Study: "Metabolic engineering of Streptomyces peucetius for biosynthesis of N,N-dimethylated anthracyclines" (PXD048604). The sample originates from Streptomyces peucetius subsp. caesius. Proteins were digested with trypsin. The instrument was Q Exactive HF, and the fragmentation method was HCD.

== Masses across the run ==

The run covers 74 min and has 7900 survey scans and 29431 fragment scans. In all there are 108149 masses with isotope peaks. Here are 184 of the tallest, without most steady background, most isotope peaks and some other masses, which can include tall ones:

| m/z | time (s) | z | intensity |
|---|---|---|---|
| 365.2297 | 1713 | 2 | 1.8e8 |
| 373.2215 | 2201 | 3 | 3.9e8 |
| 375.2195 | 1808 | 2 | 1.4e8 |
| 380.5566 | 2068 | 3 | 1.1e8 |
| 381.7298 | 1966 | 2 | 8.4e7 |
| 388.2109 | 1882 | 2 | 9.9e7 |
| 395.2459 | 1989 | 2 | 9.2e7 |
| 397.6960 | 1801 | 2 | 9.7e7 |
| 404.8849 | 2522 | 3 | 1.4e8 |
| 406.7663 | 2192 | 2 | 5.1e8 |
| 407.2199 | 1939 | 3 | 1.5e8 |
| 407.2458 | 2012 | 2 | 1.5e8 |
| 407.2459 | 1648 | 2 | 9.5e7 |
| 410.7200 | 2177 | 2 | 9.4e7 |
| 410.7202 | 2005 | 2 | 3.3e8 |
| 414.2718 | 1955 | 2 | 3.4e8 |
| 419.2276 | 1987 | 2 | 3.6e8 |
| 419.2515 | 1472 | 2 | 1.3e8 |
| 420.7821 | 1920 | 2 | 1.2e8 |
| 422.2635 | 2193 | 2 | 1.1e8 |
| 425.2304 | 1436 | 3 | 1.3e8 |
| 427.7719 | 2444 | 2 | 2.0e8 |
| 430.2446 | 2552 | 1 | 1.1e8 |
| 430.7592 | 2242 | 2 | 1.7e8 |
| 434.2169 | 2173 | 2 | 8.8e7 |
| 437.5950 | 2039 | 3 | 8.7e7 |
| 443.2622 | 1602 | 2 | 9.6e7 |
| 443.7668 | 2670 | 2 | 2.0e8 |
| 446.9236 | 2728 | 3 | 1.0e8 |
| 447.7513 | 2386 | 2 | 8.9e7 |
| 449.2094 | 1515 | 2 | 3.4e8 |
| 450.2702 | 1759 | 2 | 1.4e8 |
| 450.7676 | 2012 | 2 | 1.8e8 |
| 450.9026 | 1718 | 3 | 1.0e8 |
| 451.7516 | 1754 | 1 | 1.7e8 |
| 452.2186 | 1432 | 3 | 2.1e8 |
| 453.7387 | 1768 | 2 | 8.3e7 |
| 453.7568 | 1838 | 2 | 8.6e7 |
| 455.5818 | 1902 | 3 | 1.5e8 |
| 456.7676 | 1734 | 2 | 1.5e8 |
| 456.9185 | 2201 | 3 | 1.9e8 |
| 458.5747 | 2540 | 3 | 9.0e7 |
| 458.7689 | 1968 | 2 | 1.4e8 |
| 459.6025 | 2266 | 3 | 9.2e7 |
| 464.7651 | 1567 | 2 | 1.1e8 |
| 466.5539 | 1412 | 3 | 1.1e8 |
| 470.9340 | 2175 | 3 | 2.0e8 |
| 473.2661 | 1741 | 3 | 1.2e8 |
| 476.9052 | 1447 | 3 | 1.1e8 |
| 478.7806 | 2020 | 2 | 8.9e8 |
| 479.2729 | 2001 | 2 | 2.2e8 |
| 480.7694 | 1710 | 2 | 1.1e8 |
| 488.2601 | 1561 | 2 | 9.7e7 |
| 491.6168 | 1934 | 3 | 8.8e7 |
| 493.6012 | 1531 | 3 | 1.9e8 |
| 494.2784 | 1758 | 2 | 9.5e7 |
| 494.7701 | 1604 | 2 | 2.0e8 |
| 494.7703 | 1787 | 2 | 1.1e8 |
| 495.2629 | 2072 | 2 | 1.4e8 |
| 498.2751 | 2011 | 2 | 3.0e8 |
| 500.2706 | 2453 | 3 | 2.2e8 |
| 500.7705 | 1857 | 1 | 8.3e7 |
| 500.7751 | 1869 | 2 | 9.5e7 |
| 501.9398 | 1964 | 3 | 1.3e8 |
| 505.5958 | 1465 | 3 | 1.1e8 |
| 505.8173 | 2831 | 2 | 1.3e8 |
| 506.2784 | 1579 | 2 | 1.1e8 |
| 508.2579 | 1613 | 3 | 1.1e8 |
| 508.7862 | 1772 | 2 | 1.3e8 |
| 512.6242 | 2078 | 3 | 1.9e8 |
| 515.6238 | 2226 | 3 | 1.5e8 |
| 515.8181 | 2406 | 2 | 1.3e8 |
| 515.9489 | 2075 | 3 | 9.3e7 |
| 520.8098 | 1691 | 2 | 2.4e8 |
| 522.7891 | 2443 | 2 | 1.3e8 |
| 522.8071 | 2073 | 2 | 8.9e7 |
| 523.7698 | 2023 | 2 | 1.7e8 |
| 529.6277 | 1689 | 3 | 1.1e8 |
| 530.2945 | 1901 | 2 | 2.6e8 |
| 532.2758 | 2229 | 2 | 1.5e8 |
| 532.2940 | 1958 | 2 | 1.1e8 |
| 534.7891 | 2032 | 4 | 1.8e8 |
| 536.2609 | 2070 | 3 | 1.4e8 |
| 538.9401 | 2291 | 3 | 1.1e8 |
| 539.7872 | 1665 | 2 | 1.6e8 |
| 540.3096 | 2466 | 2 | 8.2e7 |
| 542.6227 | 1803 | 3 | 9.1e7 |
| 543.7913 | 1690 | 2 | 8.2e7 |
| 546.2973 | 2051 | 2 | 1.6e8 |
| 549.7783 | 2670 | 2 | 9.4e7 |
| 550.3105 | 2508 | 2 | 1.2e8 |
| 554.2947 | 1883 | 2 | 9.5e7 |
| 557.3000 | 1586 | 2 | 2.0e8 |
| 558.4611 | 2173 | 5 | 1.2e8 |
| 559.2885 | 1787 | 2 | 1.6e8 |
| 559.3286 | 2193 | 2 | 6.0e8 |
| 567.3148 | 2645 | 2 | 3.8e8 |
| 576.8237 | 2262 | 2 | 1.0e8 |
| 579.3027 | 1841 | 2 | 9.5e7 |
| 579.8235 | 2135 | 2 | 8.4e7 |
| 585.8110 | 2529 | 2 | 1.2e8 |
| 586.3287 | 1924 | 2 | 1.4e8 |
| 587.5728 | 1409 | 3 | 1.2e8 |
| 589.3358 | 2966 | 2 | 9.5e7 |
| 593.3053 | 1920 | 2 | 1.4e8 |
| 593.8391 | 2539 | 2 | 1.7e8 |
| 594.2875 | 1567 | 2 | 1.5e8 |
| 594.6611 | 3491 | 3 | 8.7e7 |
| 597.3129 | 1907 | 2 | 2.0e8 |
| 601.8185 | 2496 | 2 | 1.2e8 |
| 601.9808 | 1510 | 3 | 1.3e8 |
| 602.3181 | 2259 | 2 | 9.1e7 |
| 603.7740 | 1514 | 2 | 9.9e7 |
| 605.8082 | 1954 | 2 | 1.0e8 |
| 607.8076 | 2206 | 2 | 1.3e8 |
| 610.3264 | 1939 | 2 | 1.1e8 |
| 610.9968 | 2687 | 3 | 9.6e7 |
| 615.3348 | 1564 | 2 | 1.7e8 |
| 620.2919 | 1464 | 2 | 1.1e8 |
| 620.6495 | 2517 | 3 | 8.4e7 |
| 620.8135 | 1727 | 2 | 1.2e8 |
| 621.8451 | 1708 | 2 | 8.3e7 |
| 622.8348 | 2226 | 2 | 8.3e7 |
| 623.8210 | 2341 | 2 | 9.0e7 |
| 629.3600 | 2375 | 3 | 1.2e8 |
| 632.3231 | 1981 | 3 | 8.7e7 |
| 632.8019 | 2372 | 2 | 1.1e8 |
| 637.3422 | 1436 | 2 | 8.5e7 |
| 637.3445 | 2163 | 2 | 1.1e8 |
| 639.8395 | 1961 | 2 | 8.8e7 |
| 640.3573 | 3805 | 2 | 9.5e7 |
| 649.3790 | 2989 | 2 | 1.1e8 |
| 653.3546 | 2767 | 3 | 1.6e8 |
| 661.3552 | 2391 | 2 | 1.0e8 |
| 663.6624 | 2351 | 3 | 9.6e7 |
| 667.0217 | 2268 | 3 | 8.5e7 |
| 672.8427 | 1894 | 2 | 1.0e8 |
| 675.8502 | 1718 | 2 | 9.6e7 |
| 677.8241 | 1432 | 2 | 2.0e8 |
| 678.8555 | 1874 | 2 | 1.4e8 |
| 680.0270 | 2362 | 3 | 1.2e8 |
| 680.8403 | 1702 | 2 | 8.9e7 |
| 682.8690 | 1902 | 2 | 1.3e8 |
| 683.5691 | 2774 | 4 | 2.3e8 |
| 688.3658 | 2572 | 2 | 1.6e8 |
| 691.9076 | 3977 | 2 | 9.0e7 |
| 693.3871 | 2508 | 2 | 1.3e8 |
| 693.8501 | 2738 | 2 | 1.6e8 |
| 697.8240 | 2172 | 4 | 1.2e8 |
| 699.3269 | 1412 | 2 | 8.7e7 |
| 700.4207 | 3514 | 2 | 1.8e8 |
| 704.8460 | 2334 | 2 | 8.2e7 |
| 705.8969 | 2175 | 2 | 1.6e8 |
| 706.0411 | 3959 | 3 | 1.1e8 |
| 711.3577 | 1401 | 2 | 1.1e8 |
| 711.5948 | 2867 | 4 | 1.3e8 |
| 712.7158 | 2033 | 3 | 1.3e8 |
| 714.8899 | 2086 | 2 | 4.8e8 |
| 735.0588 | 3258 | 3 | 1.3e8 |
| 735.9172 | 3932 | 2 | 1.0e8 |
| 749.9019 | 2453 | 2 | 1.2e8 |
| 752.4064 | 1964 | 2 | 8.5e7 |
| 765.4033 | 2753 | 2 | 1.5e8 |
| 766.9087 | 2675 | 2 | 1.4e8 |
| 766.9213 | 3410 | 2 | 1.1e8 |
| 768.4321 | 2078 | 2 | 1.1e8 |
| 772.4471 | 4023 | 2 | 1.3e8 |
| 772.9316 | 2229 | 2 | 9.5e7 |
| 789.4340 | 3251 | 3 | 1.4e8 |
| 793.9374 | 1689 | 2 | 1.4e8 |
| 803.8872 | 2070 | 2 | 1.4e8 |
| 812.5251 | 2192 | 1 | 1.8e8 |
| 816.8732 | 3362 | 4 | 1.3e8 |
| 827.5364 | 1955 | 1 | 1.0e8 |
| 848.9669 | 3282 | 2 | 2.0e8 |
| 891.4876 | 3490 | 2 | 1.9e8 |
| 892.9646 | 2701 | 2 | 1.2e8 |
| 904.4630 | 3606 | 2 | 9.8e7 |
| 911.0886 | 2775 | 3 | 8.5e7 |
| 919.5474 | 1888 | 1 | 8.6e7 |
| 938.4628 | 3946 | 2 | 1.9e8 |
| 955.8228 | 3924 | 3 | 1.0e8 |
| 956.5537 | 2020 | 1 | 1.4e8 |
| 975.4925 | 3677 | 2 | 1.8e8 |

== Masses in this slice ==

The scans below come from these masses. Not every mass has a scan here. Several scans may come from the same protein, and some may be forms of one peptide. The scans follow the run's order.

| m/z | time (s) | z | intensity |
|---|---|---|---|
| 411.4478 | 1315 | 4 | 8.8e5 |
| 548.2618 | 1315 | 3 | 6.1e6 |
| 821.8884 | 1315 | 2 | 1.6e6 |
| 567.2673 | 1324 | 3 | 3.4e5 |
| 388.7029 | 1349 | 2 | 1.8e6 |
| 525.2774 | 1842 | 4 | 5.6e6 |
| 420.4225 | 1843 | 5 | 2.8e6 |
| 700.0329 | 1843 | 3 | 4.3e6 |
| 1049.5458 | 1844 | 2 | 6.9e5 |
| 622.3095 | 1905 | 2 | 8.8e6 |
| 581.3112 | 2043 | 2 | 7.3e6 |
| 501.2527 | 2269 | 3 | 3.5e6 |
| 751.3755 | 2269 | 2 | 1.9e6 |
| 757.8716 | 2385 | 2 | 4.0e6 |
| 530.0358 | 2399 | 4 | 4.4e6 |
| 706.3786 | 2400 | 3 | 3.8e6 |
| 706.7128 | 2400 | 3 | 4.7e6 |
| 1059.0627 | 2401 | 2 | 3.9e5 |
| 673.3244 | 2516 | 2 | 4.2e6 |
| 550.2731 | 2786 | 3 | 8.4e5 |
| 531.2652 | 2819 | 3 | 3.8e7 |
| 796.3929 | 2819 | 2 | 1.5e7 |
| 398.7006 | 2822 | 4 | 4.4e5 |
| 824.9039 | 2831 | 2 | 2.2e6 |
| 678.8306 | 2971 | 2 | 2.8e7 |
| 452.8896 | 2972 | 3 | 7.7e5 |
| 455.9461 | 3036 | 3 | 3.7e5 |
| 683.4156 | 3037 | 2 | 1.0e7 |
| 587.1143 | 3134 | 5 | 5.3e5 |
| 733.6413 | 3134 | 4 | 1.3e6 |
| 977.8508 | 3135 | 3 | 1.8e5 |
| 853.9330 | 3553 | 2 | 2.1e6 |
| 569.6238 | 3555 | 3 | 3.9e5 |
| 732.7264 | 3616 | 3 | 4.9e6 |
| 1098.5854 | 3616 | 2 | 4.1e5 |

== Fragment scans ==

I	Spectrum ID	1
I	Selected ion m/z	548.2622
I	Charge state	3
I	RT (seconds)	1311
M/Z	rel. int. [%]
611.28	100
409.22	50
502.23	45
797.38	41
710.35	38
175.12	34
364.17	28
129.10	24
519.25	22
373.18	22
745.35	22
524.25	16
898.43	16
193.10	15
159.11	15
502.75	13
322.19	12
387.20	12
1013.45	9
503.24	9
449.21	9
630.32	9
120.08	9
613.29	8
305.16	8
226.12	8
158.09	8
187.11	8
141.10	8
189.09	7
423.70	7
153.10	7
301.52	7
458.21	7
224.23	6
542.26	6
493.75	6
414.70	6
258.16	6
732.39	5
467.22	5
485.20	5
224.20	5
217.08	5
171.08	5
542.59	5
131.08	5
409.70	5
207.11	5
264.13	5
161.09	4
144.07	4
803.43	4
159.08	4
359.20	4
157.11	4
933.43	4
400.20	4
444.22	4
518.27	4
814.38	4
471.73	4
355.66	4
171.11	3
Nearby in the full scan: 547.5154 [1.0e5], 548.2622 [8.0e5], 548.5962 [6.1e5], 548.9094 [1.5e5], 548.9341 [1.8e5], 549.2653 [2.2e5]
Hits:
* RTEDKDTSVSDSFR (99%)
Fragment matches: 120.08 is Imm-F, 157.11 is y1-H2O+, 158.09 is y1-NH3+, 159.11 is internal-SV-CO, 161.09 is internal-TS-CO, 171.08 is internal-TS-H2O, 175.12 is y1+, 187.11 is internal-SV, 189.09 is internal-TS, 217.08 is internal-DT, 258.16 is b2+, 305.16 is y2-NH3+, 322.19 is y2+, 359.20 is a3+, 364.17 is b6-H2O++, 373.18 is b6++, 387.20 is b3+, 409.22 is y3+, 414.70 is b7-H2O++, 423.70 is b7++, 458.21 is b8-H2O++, 467.22 is b8++, 485.20 is b4-NH3+, 502.23 is b4+, 524.25 is y4+, 542.26 is prec-H2O+++, 542.59 is prec-NH3+++, 611.28 is y5+, 613.29 is b5-NH3+, 630.32 is b5+, 710.35 is y6+, 745.35 is b6+, 797.38 is y7+, 898.43 is y8+, 933.43 is b8+, 1013.45 is y9+

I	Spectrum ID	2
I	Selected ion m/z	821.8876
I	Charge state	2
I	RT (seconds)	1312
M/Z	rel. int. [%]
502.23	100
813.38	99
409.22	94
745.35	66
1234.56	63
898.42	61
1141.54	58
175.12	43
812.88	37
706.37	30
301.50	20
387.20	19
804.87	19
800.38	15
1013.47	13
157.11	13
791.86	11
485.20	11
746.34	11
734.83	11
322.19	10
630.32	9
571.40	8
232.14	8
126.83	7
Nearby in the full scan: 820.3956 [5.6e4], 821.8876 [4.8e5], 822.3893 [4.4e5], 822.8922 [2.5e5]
The same neutral mass as scan 1, at another charge and at about the same time. The peaks in common include scan 1's b3+, b4+, b5+, b6+, y1+, y2+, y3+ and y8+.
Hits:
* RTEDKDTSVSDSFR (99%)
Fragment matches: 157.11 is y1-H2O+, 175.12 is y1+, 322.19 is y2+, 387.20 is b3+, 409.22 is y3+, 485.20 is b4-NH3+, 502.23 is b4+, 630.32 is b5+, 734.83 is b13++, 745.35 is b6+, 812.88 is prec-H2O++, 813.38 is prec-NH3++, 898.42 is y8+, 1013.47 is y9+, 1141.54 is y10+, 1234.56 is b11+

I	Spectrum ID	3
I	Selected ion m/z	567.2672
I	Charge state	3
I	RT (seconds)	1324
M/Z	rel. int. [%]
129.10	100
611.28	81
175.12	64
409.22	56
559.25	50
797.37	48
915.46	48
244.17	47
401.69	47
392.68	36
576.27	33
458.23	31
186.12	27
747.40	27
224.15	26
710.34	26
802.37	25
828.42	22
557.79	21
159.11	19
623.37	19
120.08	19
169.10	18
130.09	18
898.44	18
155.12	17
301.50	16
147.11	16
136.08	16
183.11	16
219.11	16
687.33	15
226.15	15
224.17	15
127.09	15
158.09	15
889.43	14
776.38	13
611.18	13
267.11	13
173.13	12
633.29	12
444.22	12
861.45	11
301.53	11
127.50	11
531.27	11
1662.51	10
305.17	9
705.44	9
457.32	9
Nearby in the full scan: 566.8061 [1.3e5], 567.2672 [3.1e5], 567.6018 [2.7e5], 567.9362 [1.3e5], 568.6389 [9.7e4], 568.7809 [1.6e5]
Compared with scan 1, the neutral mass is about 57.02 Da heavier. Shared peaks include that scan's y1+, y3+, y5+, y6+, y7+ and y8+. Moved by the same mass, divided by the ion's charge: that scan's b3+ to 444.22, b4+ to 559.25, b5+ to 687.33, b6+ to 802.37, b6++ to 401.69.
Hits:
* (cam)-RTEDKDTSVSDSFR (65%)
* RTE(cam)DKDTSVSDSFR (10%)
Fragment matches under the best match: 120.08 is Imm-F, 158.09 is b2++, 175.12 is y1+, 305.17 is y2-NH3+, 392.68 is b6-H2O++, 401.69 is b6++, 409.22 is y3+, 444.22 is b3+, 559.25 is b4+, 611.28 is y5+, 687.33 is b5+, 710.34 is y6+, 797.37 is y7+, 802.37 is b6+, 898.44 is y8+

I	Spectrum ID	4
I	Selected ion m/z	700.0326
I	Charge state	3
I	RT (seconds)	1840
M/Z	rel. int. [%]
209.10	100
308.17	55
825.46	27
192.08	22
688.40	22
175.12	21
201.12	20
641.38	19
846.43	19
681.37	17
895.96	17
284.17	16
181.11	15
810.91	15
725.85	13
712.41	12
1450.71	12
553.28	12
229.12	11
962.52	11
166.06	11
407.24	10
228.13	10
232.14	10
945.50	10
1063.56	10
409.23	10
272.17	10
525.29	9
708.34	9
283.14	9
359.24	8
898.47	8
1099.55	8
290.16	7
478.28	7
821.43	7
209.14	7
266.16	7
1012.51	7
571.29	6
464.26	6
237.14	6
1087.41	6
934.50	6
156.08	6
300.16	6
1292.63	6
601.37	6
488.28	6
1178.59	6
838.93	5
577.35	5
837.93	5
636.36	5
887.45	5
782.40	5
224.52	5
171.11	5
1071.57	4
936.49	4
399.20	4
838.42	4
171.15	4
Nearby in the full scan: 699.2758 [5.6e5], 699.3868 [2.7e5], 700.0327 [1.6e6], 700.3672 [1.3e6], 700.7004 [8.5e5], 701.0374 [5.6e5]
Hits:
* AHVVAGIGTNDTHHSIELAR (99%)
Fragment matches: 171.11 is internal-VA, 175.12 is y1+, 181.11 is a2+, 201.12 is internal-SI, 209.10 is b2+, 209.14 is internal-HV-CO, 228.13 is internal-VAG, 237.14 is internal-HV, 290.16 is b3-H2O+, 308.17 is b3+, 359.24 is y3+, 407.24 is b4+, 478.28 is b5+, 488.28 is y4+, 601.37 is y5+, 688.40 is y6+, 725.85 is y13++, 782.40 is y14++, 810.91 is y15++, 825.46 is y7+, 837.93 is y16-NH3++, 846.43 is y16++, 887.45 is y17-NH3++, 895.96 is y17++, 936.49 is y18-H2O++, 945.50 is y18++, 962.52 is y8+, 1063.56 is y9+, 1178.59 is y10+, 1292.63 is y11+, 1450.71 is y13+

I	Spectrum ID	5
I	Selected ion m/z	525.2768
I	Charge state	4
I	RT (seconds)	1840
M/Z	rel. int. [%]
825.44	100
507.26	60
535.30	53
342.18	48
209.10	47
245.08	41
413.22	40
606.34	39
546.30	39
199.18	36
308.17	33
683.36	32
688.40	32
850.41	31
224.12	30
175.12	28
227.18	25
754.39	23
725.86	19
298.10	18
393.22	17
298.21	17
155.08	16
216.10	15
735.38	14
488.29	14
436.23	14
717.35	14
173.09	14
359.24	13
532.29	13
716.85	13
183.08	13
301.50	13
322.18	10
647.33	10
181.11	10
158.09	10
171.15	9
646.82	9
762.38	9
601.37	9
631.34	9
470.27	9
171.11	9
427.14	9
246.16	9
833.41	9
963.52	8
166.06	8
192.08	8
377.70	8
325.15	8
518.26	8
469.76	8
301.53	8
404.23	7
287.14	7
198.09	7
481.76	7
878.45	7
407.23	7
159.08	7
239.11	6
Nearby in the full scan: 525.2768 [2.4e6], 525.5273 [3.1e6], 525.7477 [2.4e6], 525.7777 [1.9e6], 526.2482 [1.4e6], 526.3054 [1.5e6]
Same neutral mass as scan 4, at another charge and at about the same time. Shared peaks include that scan's b4+, y1+, y3+, y4+, y5+, y6+, y7+ and y13++.
Hits:
* AHVVAGIGTNDTHHSIELAR (99%)
Fragment matches: 158.09 is y1-NH3+, 175.12 is y1+, 181.11 is a2+, 209.10 is b2+, 246.16 is y2+, 308.17 is b3+, 359.24 is y3+, 404.23 is y7-H2O++, 407.23 is b4+, 470.27 is y4-H2O+, 481.76 is y8++, 488.29 is y4+, 518.26 is b11++, 532.29 is y9++, 535.30 is b6+, 601.37 is y5+, 646.82 is y11++, 647.33 is y11++ iso1, 688.40 is y6+, 716.85 is y13-H2O++, 717.35 is y13-NH3++, 725.86 is y13++, 825.44 is y7+

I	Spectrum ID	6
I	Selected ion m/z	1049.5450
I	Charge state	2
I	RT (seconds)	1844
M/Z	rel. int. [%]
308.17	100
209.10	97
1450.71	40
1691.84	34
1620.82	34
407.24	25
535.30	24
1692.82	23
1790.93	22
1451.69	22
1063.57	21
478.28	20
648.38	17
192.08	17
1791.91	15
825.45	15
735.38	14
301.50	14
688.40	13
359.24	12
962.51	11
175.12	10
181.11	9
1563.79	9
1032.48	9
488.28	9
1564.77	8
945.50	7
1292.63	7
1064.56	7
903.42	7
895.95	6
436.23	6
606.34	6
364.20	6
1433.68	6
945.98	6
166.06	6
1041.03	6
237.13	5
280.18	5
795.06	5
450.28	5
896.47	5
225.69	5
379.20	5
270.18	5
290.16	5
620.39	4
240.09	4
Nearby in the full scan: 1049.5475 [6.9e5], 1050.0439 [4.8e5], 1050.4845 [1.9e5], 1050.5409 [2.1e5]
The same neutral mass as scan 4, in a different charge state and at about the same time. The peaks in common include scan 4's y6+, y7+, y8+, y9+, y11+, y13+, y17++ and y18++.
Hits:
* AHVVAGIGTNDTHHSIELAR (99%)
Fragment matches: 175.12 is y1+, 181.11 is a2+, 209.10 is b2+, 237.13 is internal-HV, 280.18 is a3+, 290.16 is b3-H2O+, 308.17 is b3+, 359.24 is y3+, 407.24 is b4+, 450.28 is a5+, 478.28 is b5+, 488.28 is y4+, 535.30 is b6+, 648.38 is b7+, 688.40 is y6+, 825.45 is y7+, 895.95 is y17++, 945.50 is y18++, 962.51 is y8+, 1041.03 is prec-NH3++, 1063.57 is y9+, 1292.63 is y11+, 1433.68 is y13-NH3+, 1450.71 is y13+, 1563.79 is y14+, 1620.82 is y15+, 1691.84 is y16+, 1790.93 is y17+

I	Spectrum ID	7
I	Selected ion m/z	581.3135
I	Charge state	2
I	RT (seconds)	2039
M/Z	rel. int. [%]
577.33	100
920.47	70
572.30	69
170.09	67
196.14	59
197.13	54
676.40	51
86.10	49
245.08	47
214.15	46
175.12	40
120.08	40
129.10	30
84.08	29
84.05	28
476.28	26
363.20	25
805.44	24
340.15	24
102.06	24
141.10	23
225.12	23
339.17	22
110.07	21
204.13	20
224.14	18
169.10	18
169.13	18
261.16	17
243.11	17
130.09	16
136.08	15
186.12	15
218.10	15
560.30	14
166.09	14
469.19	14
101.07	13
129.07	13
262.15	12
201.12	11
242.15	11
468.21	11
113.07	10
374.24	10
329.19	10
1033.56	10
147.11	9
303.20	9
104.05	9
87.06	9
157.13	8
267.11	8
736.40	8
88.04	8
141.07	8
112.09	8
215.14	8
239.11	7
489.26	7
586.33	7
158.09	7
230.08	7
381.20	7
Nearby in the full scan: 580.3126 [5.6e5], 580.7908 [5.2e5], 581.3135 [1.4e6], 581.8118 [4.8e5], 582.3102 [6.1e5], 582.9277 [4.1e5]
Hits:
* QLDEVTLTSR (99%)
Fragment matches: 84.05 is Imm-E-H2O, 86.10 is Imm-L/I, 88.04 is Imm-D, 101.07 is a1+, 102.06 is Imm-E, 112.09 is Imm-R-NH3, 158.09 is y1-NH3+, 175.12 is y1+, 197.13 is internal-TL-H2O, 201.12 is internal-VT, 214.15 is a2+, 215.14 is internal-TL, 224.14 is b2-H2O+, 225.12 is b2-NH3+, 242.15 is b2+, 245.08 is internal-DE, 262.15 is y2+, 339.17 is b3-H2O+, 340.15 is b3-NH3+, 363.20 is y3+, 468.21 is b4-H2O+, 469.19 is b4-NH3+, 476.28 is y4+, 560.30 is y5-NH3+, 572.30 is prec-H2O++, 577.33 is y5+, 676.40 is y6+, 805.44 is y7+, 920.47 is y8+, 1033.56 is y9+

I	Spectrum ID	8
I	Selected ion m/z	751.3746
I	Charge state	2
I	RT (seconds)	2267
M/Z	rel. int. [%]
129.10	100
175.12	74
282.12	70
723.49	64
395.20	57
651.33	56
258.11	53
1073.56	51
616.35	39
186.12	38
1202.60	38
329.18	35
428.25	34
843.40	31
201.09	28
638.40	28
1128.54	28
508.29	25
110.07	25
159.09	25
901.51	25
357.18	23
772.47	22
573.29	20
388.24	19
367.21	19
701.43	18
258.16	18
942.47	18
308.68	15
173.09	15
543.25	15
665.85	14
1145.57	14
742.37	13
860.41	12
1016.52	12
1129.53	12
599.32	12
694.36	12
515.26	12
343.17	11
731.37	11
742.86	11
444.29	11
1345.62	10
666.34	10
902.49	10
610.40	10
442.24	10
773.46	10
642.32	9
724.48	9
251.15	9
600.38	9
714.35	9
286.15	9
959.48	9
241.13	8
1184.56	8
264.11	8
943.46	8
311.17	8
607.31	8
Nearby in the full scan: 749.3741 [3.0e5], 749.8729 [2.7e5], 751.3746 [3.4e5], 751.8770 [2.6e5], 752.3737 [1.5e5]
Hits:
* AEGVWVEDVEGRR (99%)
Fragment matches: 159.09 is Imm-W, 173.09 is a2+, 175.12 is y1+, 201.09 is b2+, 258.11 is b3+, 329.18 is a4+, 343.17 is internal-EGR, 357.18 is b4+, 388.24 is y3+, 442.24 is internal-VEGR, 515.26 is a5+, 543.25 is b5+, 573.29 is y9++, 599.32 is y5-NH3+, 616.35 is y5+, 642.32 is b6+, 651.33 is y11++, 714.35 is y6-NH3+, 731.37 is y6+, 742.37 is prec-H2O++, 742.86 is prec-NH3++, 843.40 is y7-NH3+, 860.41 is y7+, 942.47 is y8-NH3+, 959.48 is y8+, 1128.54 is y9-NH3+, 1145.57 is y9+

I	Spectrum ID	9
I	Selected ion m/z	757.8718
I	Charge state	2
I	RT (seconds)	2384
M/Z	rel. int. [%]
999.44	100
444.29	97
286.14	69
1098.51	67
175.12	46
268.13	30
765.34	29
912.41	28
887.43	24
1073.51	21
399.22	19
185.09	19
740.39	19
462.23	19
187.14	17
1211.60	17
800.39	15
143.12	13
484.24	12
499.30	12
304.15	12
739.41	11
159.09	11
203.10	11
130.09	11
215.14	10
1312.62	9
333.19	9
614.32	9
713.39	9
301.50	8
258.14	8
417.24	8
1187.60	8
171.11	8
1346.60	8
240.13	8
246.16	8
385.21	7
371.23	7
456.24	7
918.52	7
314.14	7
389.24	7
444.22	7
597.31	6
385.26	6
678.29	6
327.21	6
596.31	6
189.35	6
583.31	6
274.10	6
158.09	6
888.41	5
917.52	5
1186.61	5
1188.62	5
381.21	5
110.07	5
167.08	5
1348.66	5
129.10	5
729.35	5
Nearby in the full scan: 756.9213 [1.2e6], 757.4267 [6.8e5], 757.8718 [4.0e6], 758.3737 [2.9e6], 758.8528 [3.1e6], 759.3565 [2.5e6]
Hits:
* TTTIVSFSTDESAR (99%)
Fragment matches: 158.09 is y1-NH3+, 175.12 is y1+, 185.09 is b2-H2O+, 187.14 is internal-TI-CO, 203.10 is b2+, 215.14 is internal-TI, 246.16 is y2+, 286.14 is b3-H2O+, 304.15 is b3+, 333.19 is y3+, 389.24 is a4+, 399.22 is b4-H2O+, 417.24 is b4+, 444.22 is y4-H2O+, 462.23 is y4+, 765.34 is y7+, 912.41 is y8+, 999.44 is y9+, 1098.51 is y10+, 1211.60 is y11+, 1312.62 is y12+
Likely also present: VASGEWSADDNPLR/2 at m/z 758.86, with 171.11 is b2+, 258.14 is b3+, 385.26 is y3+, 499.30 is y4+, 729.35 is y6+, 800.39 is y7+, 1073.51 is y9+, 1346.60 is y12+

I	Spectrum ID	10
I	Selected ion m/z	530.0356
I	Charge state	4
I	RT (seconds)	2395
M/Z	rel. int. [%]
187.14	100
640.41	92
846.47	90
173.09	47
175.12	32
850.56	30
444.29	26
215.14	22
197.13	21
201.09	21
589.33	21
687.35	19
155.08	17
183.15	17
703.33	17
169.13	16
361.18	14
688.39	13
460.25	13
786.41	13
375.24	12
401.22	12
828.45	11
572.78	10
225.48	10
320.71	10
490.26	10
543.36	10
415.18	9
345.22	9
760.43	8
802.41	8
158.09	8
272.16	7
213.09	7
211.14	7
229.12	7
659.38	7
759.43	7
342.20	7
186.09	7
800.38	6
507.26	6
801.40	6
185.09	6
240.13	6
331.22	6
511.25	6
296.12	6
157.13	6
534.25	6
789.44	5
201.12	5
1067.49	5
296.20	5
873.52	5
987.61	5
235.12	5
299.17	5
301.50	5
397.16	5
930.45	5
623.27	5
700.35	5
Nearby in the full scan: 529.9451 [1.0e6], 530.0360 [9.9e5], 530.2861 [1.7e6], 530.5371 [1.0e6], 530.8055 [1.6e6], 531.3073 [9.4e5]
Hits:
* AEETTLAHNYHPLPVVVAR (90%)
Fragment matches: 158.09 is y1-NH3+, 173.09 is a2+, 175.12 is y1+, 201.09 is b2+, 296.20 is internal-PVV, 320.71 is y6++, 345.22 is y3+, 415.18 is internal-HNY, 444.29 is y4+, 543.36 is y5+, 640.41 is y6+, 850.56 is y8+, 987.61 is y9+
Likely also present: TIGTVVDSIR/2 at m/z 530.80, with 215.14 is b2+, 272.16 is b3+, 375.24 is y3+, 490.26 is y4+, 589.33 is y5+, 789.44 is y7+, 846.47 is y8+

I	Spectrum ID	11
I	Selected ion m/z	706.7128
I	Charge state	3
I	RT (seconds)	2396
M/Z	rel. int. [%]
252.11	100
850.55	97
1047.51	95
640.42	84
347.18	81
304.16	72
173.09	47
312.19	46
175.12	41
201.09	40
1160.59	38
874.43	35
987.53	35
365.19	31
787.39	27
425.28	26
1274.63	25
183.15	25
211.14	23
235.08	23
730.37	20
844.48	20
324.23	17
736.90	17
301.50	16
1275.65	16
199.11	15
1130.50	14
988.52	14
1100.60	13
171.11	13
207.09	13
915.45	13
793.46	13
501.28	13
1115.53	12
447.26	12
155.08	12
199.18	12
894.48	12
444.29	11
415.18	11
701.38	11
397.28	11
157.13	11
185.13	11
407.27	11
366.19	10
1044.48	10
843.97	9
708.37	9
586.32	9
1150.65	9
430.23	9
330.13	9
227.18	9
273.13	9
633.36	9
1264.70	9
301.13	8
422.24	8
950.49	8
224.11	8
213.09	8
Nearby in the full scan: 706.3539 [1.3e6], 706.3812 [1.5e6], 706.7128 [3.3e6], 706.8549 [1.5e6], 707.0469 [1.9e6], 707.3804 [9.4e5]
Hits:
* AEETTLAHNYHPLPVVVAR via the M+1 peak (99%)
Fragment matches: 173.09 is a2+, 175.12 is y1+, 201.09 is b2+, 312.19 is y6-NH3++, 330.13 is b3+, 444.29 is y4+, 640.42 is y6+, 701.38 is y12++, 736.90 is y13++, 793.46 is y14++, 843.97 is y15++, 844.48 is y15++ iso1, 850.55 is y8+, 950.49 is y17-NH3++, 1130.50 is b10+, 1150.65 is y10+, 1264.70 is y11+

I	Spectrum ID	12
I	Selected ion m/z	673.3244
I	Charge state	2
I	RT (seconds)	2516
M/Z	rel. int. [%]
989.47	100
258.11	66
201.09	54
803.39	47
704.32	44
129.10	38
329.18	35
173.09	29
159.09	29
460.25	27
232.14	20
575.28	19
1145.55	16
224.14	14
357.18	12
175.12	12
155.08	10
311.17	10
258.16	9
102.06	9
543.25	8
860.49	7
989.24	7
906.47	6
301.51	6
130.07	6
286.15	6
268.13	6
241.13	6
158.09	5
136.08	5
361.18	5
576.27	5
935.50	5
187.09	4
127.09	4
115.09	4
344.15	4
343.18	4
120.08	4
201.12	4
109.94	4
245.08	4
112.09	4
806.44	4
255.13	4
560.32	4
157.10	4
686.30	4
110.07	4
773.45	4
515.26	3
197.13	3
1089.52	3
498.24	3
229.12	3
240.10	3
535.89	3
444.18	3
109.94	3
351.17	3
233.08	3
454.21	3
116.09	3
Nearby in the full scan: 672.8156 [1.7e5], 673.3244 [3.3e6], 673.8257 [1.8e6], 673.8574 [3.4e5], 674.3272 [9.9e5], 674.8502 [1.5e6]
Relative to scan 8, the neutral mass is about 156.10 Da lighter. The peaks in common include that scan's b2+, b3+, b4+, b5+ and y1+. Shifted by that mass: that scan's y3+ to 232.14 (y2+ here), y5+ to 460.25 (y4+ here), y6+ to 575.28 (y5+ here), y7+ to 704.32 (y6+ here), y8+ to 803.39 (y7+ here).
Hits:
* AEGVWVEDVEGR (99%)
Fragment matches: 102.06 is Imm-E, 112.09 is Imm-R-NH3, 129.10 is internal-GV-CO, 157.10 is internal-GV, 158.09 is y1-NH3+, 159.09 is Imm-W, 173.09 is a2+, 175.12 is y1+, 201.09 is b2+, 229.12 is internal-VE, 232.14 is y2+, 240.10 is b3-H2O+, 245.08 is internal-ED, 258.11 is b3+, 258.16 is internal-VW-CO, 286.15 is internal-VW, 329.18 is a4+, 357.18 is b4+, 361.18 is y3+, 460.25 is y4+, 515.26 is a5+, 543.25 is b5+, 575.28 is y5+, 686.30 is y6-H2O+, 704.32 is y6+, 803.39 is y7+, 989.47 is y8+, 1145.55 is y10+

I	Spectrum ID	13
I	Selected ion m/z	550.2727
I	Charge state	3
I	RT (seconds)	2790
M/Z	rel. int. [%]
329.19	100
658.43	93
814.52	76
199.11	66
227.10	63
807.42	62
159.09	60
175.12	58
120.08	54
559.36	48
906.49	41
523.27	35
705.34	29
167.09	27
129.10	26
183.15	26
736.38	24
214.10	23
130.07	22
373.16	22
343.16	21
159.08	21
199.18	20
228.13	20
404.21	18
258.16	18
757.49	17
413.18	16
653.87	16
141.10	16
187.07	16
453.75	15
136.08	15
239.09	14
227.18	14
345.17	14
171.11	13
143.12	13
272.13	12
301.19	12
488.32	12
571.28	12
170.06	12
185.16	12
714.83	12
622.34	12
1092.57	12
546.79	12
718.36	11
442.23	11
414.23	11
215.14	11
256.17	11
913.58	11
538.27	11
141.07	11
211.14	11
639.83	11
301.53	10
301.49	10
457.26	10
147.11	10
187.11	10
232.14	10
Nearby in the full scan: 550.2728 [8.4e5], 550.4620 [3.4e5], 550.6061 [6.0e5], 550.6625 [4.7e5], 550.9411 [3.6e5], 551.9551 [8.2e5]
Hits:
* GSPEWWVANVH(cam)PGR (90%)
Fragment matches: 159.09 is Imm-W, 175.12 is y1+, 232.14 is y2+, 329.19 is y3+, 404.21 is y7++, 413.18 is internal-PEW, 453.75 is y8++, 523.27 is y4+, 538.27 is y9-NH3++, 546.79 is y9++, 622.34 is y5+, 639.83 is y10++, 736.38 is y6+, 807.42 is y7+, 906.49 is y8+, 1092.57 is y9+

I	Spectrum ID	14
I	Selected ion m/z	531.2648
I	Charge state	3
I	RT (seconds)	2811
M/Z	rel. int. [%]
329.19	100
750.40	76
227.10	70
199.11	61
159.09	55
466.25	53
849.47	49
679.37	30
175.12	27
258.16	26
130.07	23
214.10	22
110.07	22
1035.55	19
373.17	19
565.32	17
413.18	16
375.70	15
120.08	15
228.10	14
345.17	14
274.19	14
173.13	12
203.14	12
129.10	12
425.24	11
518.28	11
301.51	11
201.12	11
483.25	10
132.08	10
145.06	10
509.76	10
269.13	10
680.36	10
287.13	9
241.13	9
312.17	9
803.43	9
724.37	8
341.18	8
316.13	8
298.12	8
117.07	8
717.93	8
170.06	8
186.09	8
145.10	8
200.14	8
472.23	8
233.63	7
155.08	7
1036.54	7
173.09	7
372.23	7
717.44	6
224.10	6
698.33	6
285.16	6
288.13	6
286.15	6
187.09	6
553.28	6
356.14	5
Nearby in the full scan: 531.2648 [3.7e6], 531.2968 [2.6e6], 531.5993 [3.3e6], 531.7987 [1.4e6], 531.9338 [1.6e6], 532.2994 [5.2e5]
Against scan 13, the neutral mass is about 57.02 Da lighter. Shared peaks include that scan's y1+ and y3+. Moved by the same mass, divided by the ion's charge: that scan's y4+ to 466.25, y5+ to 565.32, y6+ to 679.37, y7+ to 750.40, y7++ to 375.70.
Hits:
* GSPEWWVANVHPGR (99%)
Fragment matches: 110.07 is Imm-H, 117.07 is a2+, 145.06 is b2+, 155.08 is internal-PG, 159.09 is Imm-W, 175.12 is y1+, 186.09 is internal-AN, 199.11 is internal-PE-CO, 224.10 is b3-H2O+, 227.10 is internal-PE, 233.63 is y4++, 258.16 is internal-WV-CO, 285.16 is internal-VAN, 286.15 is internal-WV, 288.13 is internal-EW-CO, 298.12 is internal-EW-H2O, 312.17 is y3-NH3+, 316.13 is internal-EW, 329.19 is y3+, 345.17 is internal-WW-CO, 373.17 is internal-WW, 375.70 is y7++, 413.18 is internal-PEW, 425.24 is y8++, 466.25 is y4+, 483.25 is y12+++, 509.76 is y9-NH3++, 518.28 is y9++, 565.32 is y5+, 679.37 is y6+, 698.33 is internal-PEWWV, 724.37 is y12++, 750.40 is y7+, 849.47 is y8+, 1035.55 is y9+

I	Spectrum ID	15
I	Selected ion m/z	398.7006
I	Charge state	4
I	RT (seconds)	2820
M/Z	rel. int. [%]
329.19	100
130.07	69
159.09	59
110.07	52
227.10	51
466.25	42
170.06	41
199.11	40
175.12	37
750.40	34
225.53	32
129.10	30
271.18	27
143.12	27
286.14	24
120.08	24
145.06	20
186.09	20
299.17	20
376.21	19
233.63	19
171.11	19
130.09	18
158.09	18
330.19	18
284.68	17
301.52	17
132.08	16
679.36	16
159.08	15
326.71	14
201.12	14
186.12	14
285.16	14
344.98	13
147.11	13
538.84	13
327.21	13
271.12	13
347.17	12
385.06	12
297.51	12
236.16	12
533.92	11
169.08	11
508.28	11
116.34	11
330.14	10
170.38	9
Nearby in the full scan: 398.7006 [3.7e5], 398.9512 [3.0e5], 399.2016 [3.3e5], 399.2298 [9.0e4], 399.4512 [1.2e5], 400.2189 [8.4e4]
Same neutral mass as scan 14, in a different charge state and at about the same time. The peaks in common include scan 14's b2+, y1+, y3+, y4+, y4++, y6+ and y7+.
Hits:
* GSPEWWVANVHPGR (90%)
Fragment matches: 110.07 is Imm-H, 145.06 is b2+, 158.09 is y1-NH3+, 159.09 is Imm-W, 175.12 is y1+, 233.63 is y4++, 285.16 is internal-VAN, 329.19 is y3+, 466.25 is y4+, 679.36 is y6+, 750.40 is y7+

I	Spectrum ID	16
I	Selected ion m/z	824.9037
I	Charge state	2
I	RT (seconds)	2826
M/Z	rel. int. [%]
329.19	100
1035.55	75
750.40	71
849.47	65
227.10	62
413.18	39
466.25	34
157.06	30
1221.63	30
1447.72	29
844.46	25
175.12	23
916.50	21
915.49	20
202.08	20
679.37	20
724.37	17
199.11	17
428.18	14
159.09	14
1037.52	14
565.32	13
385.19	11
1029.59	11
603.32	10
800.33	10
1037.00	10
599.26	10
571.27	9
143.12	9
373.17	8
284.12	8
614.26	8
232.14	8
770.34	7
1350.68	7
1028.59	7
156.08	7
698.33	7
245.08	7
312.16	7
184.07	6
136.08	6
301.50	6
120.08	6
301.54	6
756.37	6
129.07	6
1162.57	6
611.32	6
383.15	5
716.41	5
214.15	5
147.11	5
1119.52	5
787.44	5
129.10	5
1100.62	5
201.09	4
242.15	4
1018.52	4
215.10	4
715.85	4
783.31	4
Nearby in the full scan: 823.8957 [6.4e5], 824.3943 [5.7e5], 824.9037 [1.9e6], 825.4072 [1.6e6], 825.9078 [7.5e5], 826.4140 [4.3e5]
Same neutral mass as scan 13, in a different charge state. A modification may sit on another residue here, which would move the fragments between the two sites. Shared peaks include scan 13's y1+, y2+ and y3+.
Hits:
* (cam)-GSPEWWVANVHPGR (70%)
Fragment matches: 159.09 is Imm-W, 175.12 is y1+, 184.07 is b2-H2O+, 199.11 is internal-PE-CO, 202.08 is b2+, 227.10 is internal-PE, 232.14 is y2+, 312.16 is y3-NH3+, 329.19 is y3+, 373.17 is internal-WW, 413.18 is internal-PEW, 428.18 is b4+, 466.25 is y4+, 565.32 is y5+, 599.26 is internal-PEWW, 611.32 is y10++, 614.26 is b5+, 679.37 is y6+, 698.33 is internal-PEWWV, 715.85 is y12-NH3++, 724.37 is y12++, 750.40 is y7+, 800.33 is b6+, 849.47 is y8+, 1018.52 is y9-NH3+, 1035.55 is y9+, 1221.63 is y10+, 1350.68 is y11+, 1447.72 is y12+

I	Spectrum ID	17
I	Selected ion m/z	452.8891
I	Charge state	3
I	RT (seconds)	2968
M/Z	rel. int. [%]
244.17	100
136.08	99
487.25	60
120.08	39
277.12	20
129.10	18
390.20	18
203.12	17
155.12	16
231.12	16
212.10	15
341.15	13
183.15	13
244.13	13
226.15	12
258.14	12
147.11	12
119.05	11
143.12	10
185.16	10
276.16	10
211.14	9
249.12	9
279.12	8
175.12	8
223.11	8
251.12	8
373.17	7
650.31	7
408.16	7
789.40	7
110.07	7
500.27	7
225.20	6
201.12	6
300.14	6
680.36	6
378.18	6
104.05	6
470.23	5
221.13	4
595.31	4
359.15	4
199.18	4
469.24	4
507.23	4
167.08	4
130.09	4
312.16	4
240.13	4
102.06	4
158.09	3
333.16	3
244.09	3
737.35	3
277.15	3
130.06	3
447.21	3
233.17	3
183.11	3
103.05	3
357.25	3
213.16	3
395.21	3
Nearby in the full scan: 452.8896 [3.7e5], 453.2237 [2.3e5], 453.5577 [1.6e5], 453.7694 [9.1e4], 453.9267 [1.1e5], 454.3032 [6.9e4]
Hits:
* VMFELSYPNEK (99%)
Fragment matches: 102.06 is Imm-E, 104.05 is Imm-M, 120.08 is Imm-F, 129.10 is y1-H2O+, 130.09 is y1-NH3+, 136.08 is Imm-Y, 147.11 is y1+, 183.11 is internal-LS-H2O, 201.12 is internal-LS, 203.12 is a2+, 212.10 is internal-PN, 231.12 is b2+, 244.09 is internal-NE, 244.13 is y4++, 249.12 is internal-FE-CO, 251.12 is internal-MF-CO, 258.14 is y2-H2O+, 276.16 is y2+, 277.12 is internal-FE, 279.12 is internal-MF, 341.15 is internal-PNE, 373.17 is y3-NH3+, 378.18 is b3+, 390.20 is y3+, 408.16 is internal-MFE, 469.24 is y4-H2O+, 470.23 is y4-NH3+, 487.25 is y4+, 507.23 is b4+, 650.31 is y5+, 737.35 is y6+

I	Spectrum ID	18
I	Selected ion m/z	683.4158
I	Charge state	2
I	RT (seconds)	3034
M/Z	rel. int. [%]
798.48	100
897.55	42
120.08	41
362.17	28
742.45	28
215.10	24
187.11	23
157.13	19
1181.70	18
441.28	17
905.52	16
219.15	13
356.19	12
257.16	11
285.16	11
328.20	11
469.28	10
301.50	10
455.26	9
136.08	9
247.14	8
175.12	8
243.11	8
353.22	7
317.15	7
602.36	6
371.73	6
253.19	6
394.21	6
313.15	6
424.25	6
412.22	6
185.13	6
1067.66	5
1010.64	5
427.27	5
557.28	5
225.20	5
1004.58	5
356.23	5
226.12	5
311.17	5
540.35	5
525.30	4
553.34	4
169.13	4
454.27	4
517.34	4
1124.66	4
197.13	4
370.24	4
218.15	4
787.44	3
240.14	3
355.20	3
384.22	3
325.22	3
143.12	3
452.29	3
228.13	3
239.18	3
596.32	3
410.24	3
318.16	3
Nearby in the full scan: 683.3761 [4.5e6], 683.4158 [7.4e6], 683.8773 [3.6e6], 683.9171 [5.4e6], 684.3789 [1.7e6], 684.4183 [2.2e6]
Hits:
* ALGGGIVPVSAVVAR (99%)
Fragment matches: 157.13 is a2+, 175.12 is y1+, 185.13 is b2+, 228.13 is internal-LGG, 285.16 is internal-LGGG, 328.20 is y3-NH3+, 355.20 is internal-PVSA, 356.19 is b5+, 427.27 is y4-NH3+, 441.28 is a6+, 454.27 is internal-PVSAV, 469.28 is b6+, 553.34 is internal-PVSAVV, 602.36 is y6+, 798.48 is y8+, 897.55 is y9+, 1010.64 is y10+, 1067.66 is y11+, 1181.70 is y13+
Likely also present: DVFVYPQSVIAK/2 at m/z 683.38, with 215.10 is b2+, 218.15 is y2+, 362.17 is b3+, 517.34 is y5+, 742.45 is y7+, 905.52 is y8+, 1004.58 is y9+

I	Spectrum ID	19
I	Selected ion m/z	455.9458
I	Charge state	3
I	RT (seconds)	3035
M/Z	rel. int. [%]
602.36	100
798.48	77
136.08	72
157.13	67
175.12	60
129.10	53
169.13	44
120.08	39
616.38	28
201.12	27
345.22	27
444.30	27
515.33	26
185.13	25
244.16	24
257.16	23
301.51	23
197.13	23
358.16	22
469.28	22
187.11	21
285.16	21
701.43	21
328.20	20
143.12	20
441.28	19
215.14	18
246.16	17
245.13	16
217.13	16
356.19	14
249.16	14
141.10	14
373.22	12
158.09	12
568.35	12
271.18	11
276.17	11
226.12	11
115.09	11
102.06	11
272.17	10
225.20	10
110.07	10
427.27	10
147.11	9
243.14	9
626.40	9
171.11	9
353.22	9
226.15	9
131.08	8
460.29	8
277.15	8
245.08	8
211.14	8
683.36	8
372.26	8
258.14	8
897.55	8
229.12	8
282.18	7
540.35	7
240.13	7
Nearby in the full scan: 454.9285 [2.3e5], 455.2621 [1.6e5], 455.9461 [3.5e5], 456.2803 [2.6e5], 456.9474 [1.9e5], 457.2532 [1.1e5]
The same neutral mass as scan 18, in a different charge state and at about the same time. The peaks in common include that scan's b2+, b5+, b6+, y1+, y6+, y8+ and y9+.
Hits:
* ALGGGIVPVSAVVAR (99%)
Fragment matches: 143.12 is internal-LG-CO, 157.13 is a2+, 158.09 is y1-NH3+, 169.13 is internal-VP-CO, 171.11 is internal-LG, 175.12 is y1+, 185.13 is b2+, 187.11 is internal-VS, 197.13 is internal-VP, 240.13 is internal-VSA-H2O, 246.16 is y2+, 258.14 is internal-VSA, 285.16 is internal-LGGG, 328.20 is y3-NH3+, 345.22 is y3+, 356.19 is b5+, 427.27 is y4-NH3+, 441.28 is a6+, 444.30 is y4+, 469.28 is b6+, 515.33 is y5+, 540.35 is a7+, 568.35 is b7+, 602.36 is y6+, 701.43 is y7+, 798.48 is y8+, 897.55 is y9+

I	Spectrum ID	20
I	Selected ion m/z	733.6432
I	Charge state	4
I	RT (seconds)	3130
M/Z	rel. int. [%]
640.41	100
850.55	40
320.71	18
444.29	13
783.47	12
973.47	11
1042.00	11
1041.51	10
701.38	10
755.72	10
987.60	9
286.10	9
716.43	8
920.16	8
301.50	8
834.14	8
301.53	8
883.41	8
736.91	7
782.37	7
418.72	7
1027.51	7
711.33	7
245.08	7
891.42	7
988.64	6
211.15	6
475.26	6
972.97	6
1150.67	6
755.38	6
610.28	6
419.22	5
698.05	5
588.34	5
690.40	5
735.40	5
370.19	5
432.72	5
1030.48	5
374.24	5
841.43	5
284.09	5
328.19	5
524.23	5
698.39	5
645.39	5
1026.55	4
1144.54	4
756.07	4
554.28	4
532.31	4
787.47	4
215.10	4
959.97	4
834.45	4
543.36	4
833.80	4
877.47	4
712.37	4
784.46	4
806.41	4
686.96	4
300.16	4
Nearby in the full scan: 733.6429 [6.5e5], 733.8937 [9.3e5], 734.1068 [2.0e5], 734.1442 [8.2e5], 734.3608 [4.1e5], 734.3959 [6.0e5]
Against scan 10, the neutral mass is about 814.43 Da heavier. The peaks in common include that scan's y4+, y5+, y6+, y6++, y8+ and y9+.
Hits:
* SSEELIRAEETTLAHNYHPLPVVVAR (90%)
Fragment matches: 211.15 is internal-PL, 286.10 is b3-H2O+, 320.71 is y6++, 444.29 is y4+, 543.36 is y5+, 640.41 is y6+, 701.38 is y12++, 736.91 is y13++, 833.80 is y22+++, 834.14 is y22+++ iso1, 850.55 is y8+, 891.42 is b16++, 972.97 is b17++, 973.47 is b17++ iso1, 987.60 is y9+, 1041.51 is b18++, 1144.54 is b10+, 1150.67 is y10+

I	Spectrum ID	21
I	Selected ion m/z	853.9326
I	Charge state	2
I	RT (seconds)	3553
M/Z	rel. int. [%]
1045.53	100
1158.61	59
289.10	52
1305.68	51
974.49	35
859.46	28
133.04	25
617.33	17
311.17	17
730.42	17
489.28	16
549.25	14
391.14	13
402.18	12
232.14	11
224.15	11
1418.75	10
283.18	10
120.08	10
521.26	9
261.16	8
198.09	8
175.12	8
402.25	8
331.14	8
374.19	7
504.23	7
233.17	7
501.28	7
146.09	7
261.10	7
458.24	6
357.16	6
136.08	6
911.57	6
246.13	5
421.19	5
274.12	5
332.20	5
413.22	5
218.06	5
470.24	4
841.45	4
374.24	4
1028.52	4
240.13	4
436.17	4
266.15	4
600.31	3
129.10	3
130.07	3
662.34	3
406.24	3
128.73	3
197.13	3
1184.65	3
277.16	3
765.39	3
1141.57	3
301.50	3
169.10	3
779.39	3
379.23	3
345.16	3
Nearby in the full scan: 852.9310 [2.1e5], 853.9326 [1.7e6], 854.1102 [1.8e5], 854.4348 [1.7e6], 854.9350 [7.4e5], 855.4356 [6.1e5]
Hits:
* AGC(cam)LFIADEIQSGLGR (99%)
Fragment matches: 120.08 is Imm-F, 133.04 is Imm-C(cam), 175.12 is y1+, 218.06 is internal-GC(cam), 232.14 is y2+, 233.17 is internal-LF-CO, 246.13 is internal-C(cam)L-CO, 261.10 is a3+, 261.16 is internal-LF, 274.12 is internal-C(cam)L, 289.10 is b3+, 331.14 is internal-GC(cam)L, 332.20 is internal-FIA, 374.19 is a4+, 402.18 is b4+, 402.25 is y4+, 489.28 is y5+, 521.26 is a5+, 549.25 is b5+, 600.31 is y6-NH3+, 617.33 is y6+, 662.34 is b6+, 730.42 is y7+, 841.45 is y8-H2O+, 859.46 is y8+, 974.49 is y9+, 1045.53 is y10+, 1158.61 is y11+, 1305.68 is y12+, 1418.75 is y13+

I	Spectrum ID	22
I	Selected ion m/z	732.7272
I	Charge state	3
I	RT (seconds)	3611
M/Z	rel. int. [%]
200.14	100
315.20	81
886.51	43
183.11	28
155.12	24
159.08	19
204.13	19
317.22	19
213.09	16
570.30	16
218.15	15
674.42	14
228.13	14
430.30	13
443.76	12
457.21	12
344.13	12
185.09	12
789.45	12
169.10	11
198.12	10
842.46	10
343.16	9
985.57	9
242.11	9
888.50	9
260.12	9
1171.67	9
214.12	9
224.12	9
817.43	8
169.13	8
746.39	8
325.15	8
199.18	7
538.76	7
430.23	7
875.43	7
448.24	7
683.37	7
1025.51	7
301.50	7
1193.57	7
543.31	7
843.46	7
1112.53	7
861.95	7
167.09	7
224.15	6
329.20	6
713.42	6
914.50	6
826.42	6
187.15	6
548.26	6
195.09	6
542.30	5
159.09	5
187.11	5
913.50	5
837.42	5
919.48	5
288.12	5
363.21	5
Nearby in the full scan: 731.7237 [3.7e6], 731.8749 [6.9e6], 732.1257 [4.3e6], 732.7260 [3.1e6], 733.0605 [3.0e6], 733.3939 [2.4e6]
Hits:
* TGTTLAVDHESVVPDMLLLGK (99%)
Fragment matches: 159.08 is b2+, 187.11 is y2-NH3+, 204.13 is y2+, 242.11 is b3-H2O+, 260.12 is b3+, 317.22 is y3+, 329.20 is y6-NH3++, 343.16 is b4-H2O+, 344.13 is internal-PDM, 430.30 is y4+, 443.76 is y8++, 457.21 is internal-PDML, 674.42 is y6+, 789.45 is y7+, 817.43 is y15-H2O++, 861.95 is y16++, 886.51 is y8+, 985.57 is y9+, 1025.51 is b10+, 1112.53 is b11+, 1171.67 is y11+, 1193.57 is b12-H2O+

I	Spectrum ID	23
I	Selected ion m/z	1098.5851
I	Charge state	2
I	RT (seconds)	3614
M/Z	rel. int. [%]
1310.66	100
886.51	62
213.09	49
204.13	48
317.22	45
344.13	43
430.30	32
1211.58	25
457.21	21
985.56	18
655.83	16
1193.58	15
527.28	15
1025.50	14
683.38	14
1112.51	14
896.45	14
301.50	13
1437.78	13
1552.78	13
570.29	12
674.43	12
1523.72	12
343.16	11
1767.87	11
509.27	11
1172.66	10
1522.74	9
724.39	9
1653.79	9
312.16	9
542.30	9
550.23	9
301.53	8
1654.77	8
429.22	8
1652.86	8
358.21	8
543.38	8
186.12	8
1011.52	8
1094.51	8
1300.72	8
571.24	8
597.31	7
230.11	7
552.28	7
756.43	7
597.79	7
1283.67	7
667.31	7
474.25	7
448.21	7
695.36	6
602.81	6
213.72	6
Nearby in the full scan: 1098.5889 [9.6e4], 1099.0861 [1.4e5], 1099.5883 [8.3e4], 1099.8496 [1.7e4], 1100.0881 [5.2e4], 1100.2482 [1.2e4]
The same neutral mass as scan 22, in a different charge state and at about the same time. Shared peaks include that scan's b10+, b11+, y2+, y3+, y4+, y6+, y8+ and y9+.
Hits:
* TGTTLAVDHESVVPDMLLLGK (99%)
Fragment matches: 186.12 is y2-H2O+, 204.13 is y2+, 213.09 is internal-PD, 312.16 is internal-VPD, 317.22 is y3+, 343.16 is b4-H2O+, 344.13 is internal-PDM, 358.21 is internal-MLL, 430.30 is y4+, 457.21 is internal-PDML, 474.25 is b5+, 527.28 is b6-H2O+, 543.38 is y5+, 570.29 is internal-PDMLL, 655.83 is b13++, 674.43 is y6+, 683.38 is internal-PDMLLL, 695.36 is b14-H2O++, 886.51 is y8+, 896.45 is b9+, 985.56 is y9+, 1025.50 is b10+, 1094.51 is b11-H2O+, 1112.51 is b11+, 1193.58 is b12-H2O+, 1211.58 is b12+, 1283.67 is y12-NH3+, 1300.72 is y12+, 1310.66 is b13+, 1437.78 is y13+, 1522.74 is b15+, 1552.78 is y14+, 1653.79 is b16+

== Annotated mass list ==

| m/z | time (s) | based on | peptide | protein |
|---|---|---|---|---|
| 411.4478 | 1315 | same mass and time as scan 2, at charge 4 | RTEDKDTSVSDSFR | - |
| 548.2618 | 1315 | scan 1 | RTEDKDTSVSDSFR | - |
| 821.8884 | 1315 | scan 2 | RTEDKDTSVSDSFR | - |
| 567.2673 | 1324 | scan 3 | (cam)-RTEDKDTSVSDSFR (uncertain) | - |
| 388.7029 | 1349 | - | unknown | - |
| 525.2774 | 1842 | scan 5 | AHVVAGIGTNDTHHSIELAR | - |
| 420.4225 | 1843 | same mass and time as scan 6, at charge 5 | AHVVAGIGTNDTHHSIELAR | - |
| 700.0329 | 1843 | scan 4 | AHVVAGIGTNDTHHSIELAR | - |
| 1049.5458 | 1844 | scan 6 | AHVVAGIGTNDTHHSIELAR | - |
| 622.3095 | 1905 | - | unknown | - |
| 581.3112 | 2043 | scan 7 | QLDEVTLTSR | rocD |
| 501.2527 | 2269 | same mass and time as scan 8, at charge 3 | AEGVWVEDVEGRR | rocD |
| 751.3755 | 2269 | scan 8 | AEGVWVEDVEGRR | rocD |
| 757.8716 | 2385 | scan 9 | TTTIVSFSTDESAR | rocD |
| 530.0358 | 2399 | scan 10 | AEETTLAHNYHPLPVVVAR | rocD |
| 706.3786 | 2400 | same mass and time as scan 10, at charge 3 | AEETTLAHNYHPLPVVVAR | rocD |
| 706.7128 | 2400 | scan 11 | AEETTLAHNYHPLPVVVAR via the M+1 peak | rocD |
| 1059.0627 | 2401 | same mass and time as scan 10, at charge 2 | AEETTLAHNYHPLPVVVAR | rocD |
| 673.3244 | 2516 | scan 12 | AEGVWVEDVEGR | rocD |
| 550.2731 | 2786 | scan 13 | GSPEWWVANVH(cam)PGR | rplP |
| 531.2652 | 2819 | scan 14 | GSPEWWVANVHPGR | rplP |
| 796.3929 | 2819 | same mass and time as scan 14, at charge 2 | GSPEWWVANVHPGR | rplP |
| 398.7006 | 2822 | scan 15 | GSPEWWVANVHPGR | rplP |
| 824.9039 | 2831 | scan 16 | (cam)-GSPEWWVANVHPGR (uncertain) | rplP, if the peptide is right |
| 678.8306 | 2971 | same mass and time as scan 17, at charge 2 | VMFELSYPNEK | rplP |
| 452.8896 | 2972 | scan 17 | VMFELSYPNEK | rplP |
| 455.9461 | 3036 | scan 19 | ALGGGIVPVSAVVAR | rocD |
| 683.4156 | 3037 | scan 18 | ALGGGIVPVSAVVAR | rocD |
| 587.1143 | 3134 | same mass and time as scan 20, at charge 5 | SSEELIRAEETTLAHNYHPLPVVVAR | rocD |
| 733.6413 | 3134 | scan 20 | SSEELIRAEETTLAHNYHPLPVVVAR | rocD |
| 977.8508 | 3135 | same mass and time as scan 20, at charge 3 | SSEELIRAEETTLAHNYHPLPVVVAR | rocD |
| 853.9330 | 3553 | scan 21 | AGC(cam)LFIADEIQSGLGR | rocD |
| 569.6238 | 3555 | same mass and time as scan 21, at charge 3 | AGC(cam)LFIADEIQSGLGR | rocD |
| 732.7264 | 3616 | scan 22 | TGTTLAVDHESVVPDMLLLGK | rocD |
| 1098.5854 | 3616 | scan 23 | TGTTLAVDHESVVPDMLLLGK | rocD |

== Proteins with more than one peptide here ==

- Scans 7, 8, 9, 10, 11, 12, 18, 19, 20, 21, 22 and 23: 9 peptides of ornithine aminotransferase (rocD, A0ABY6IER2). These scans cover residues 11-49, 76-85, 153-166 and 227-278 of its 407 residues.
- Scans 13, 14, 15 and 17: 2 peptides of Large ribosomal subunit protein uL16 (rplP, A0ABY6IAK6). These scans cover residues 88-112 of its 139 residues. Scan 16 may belong here too.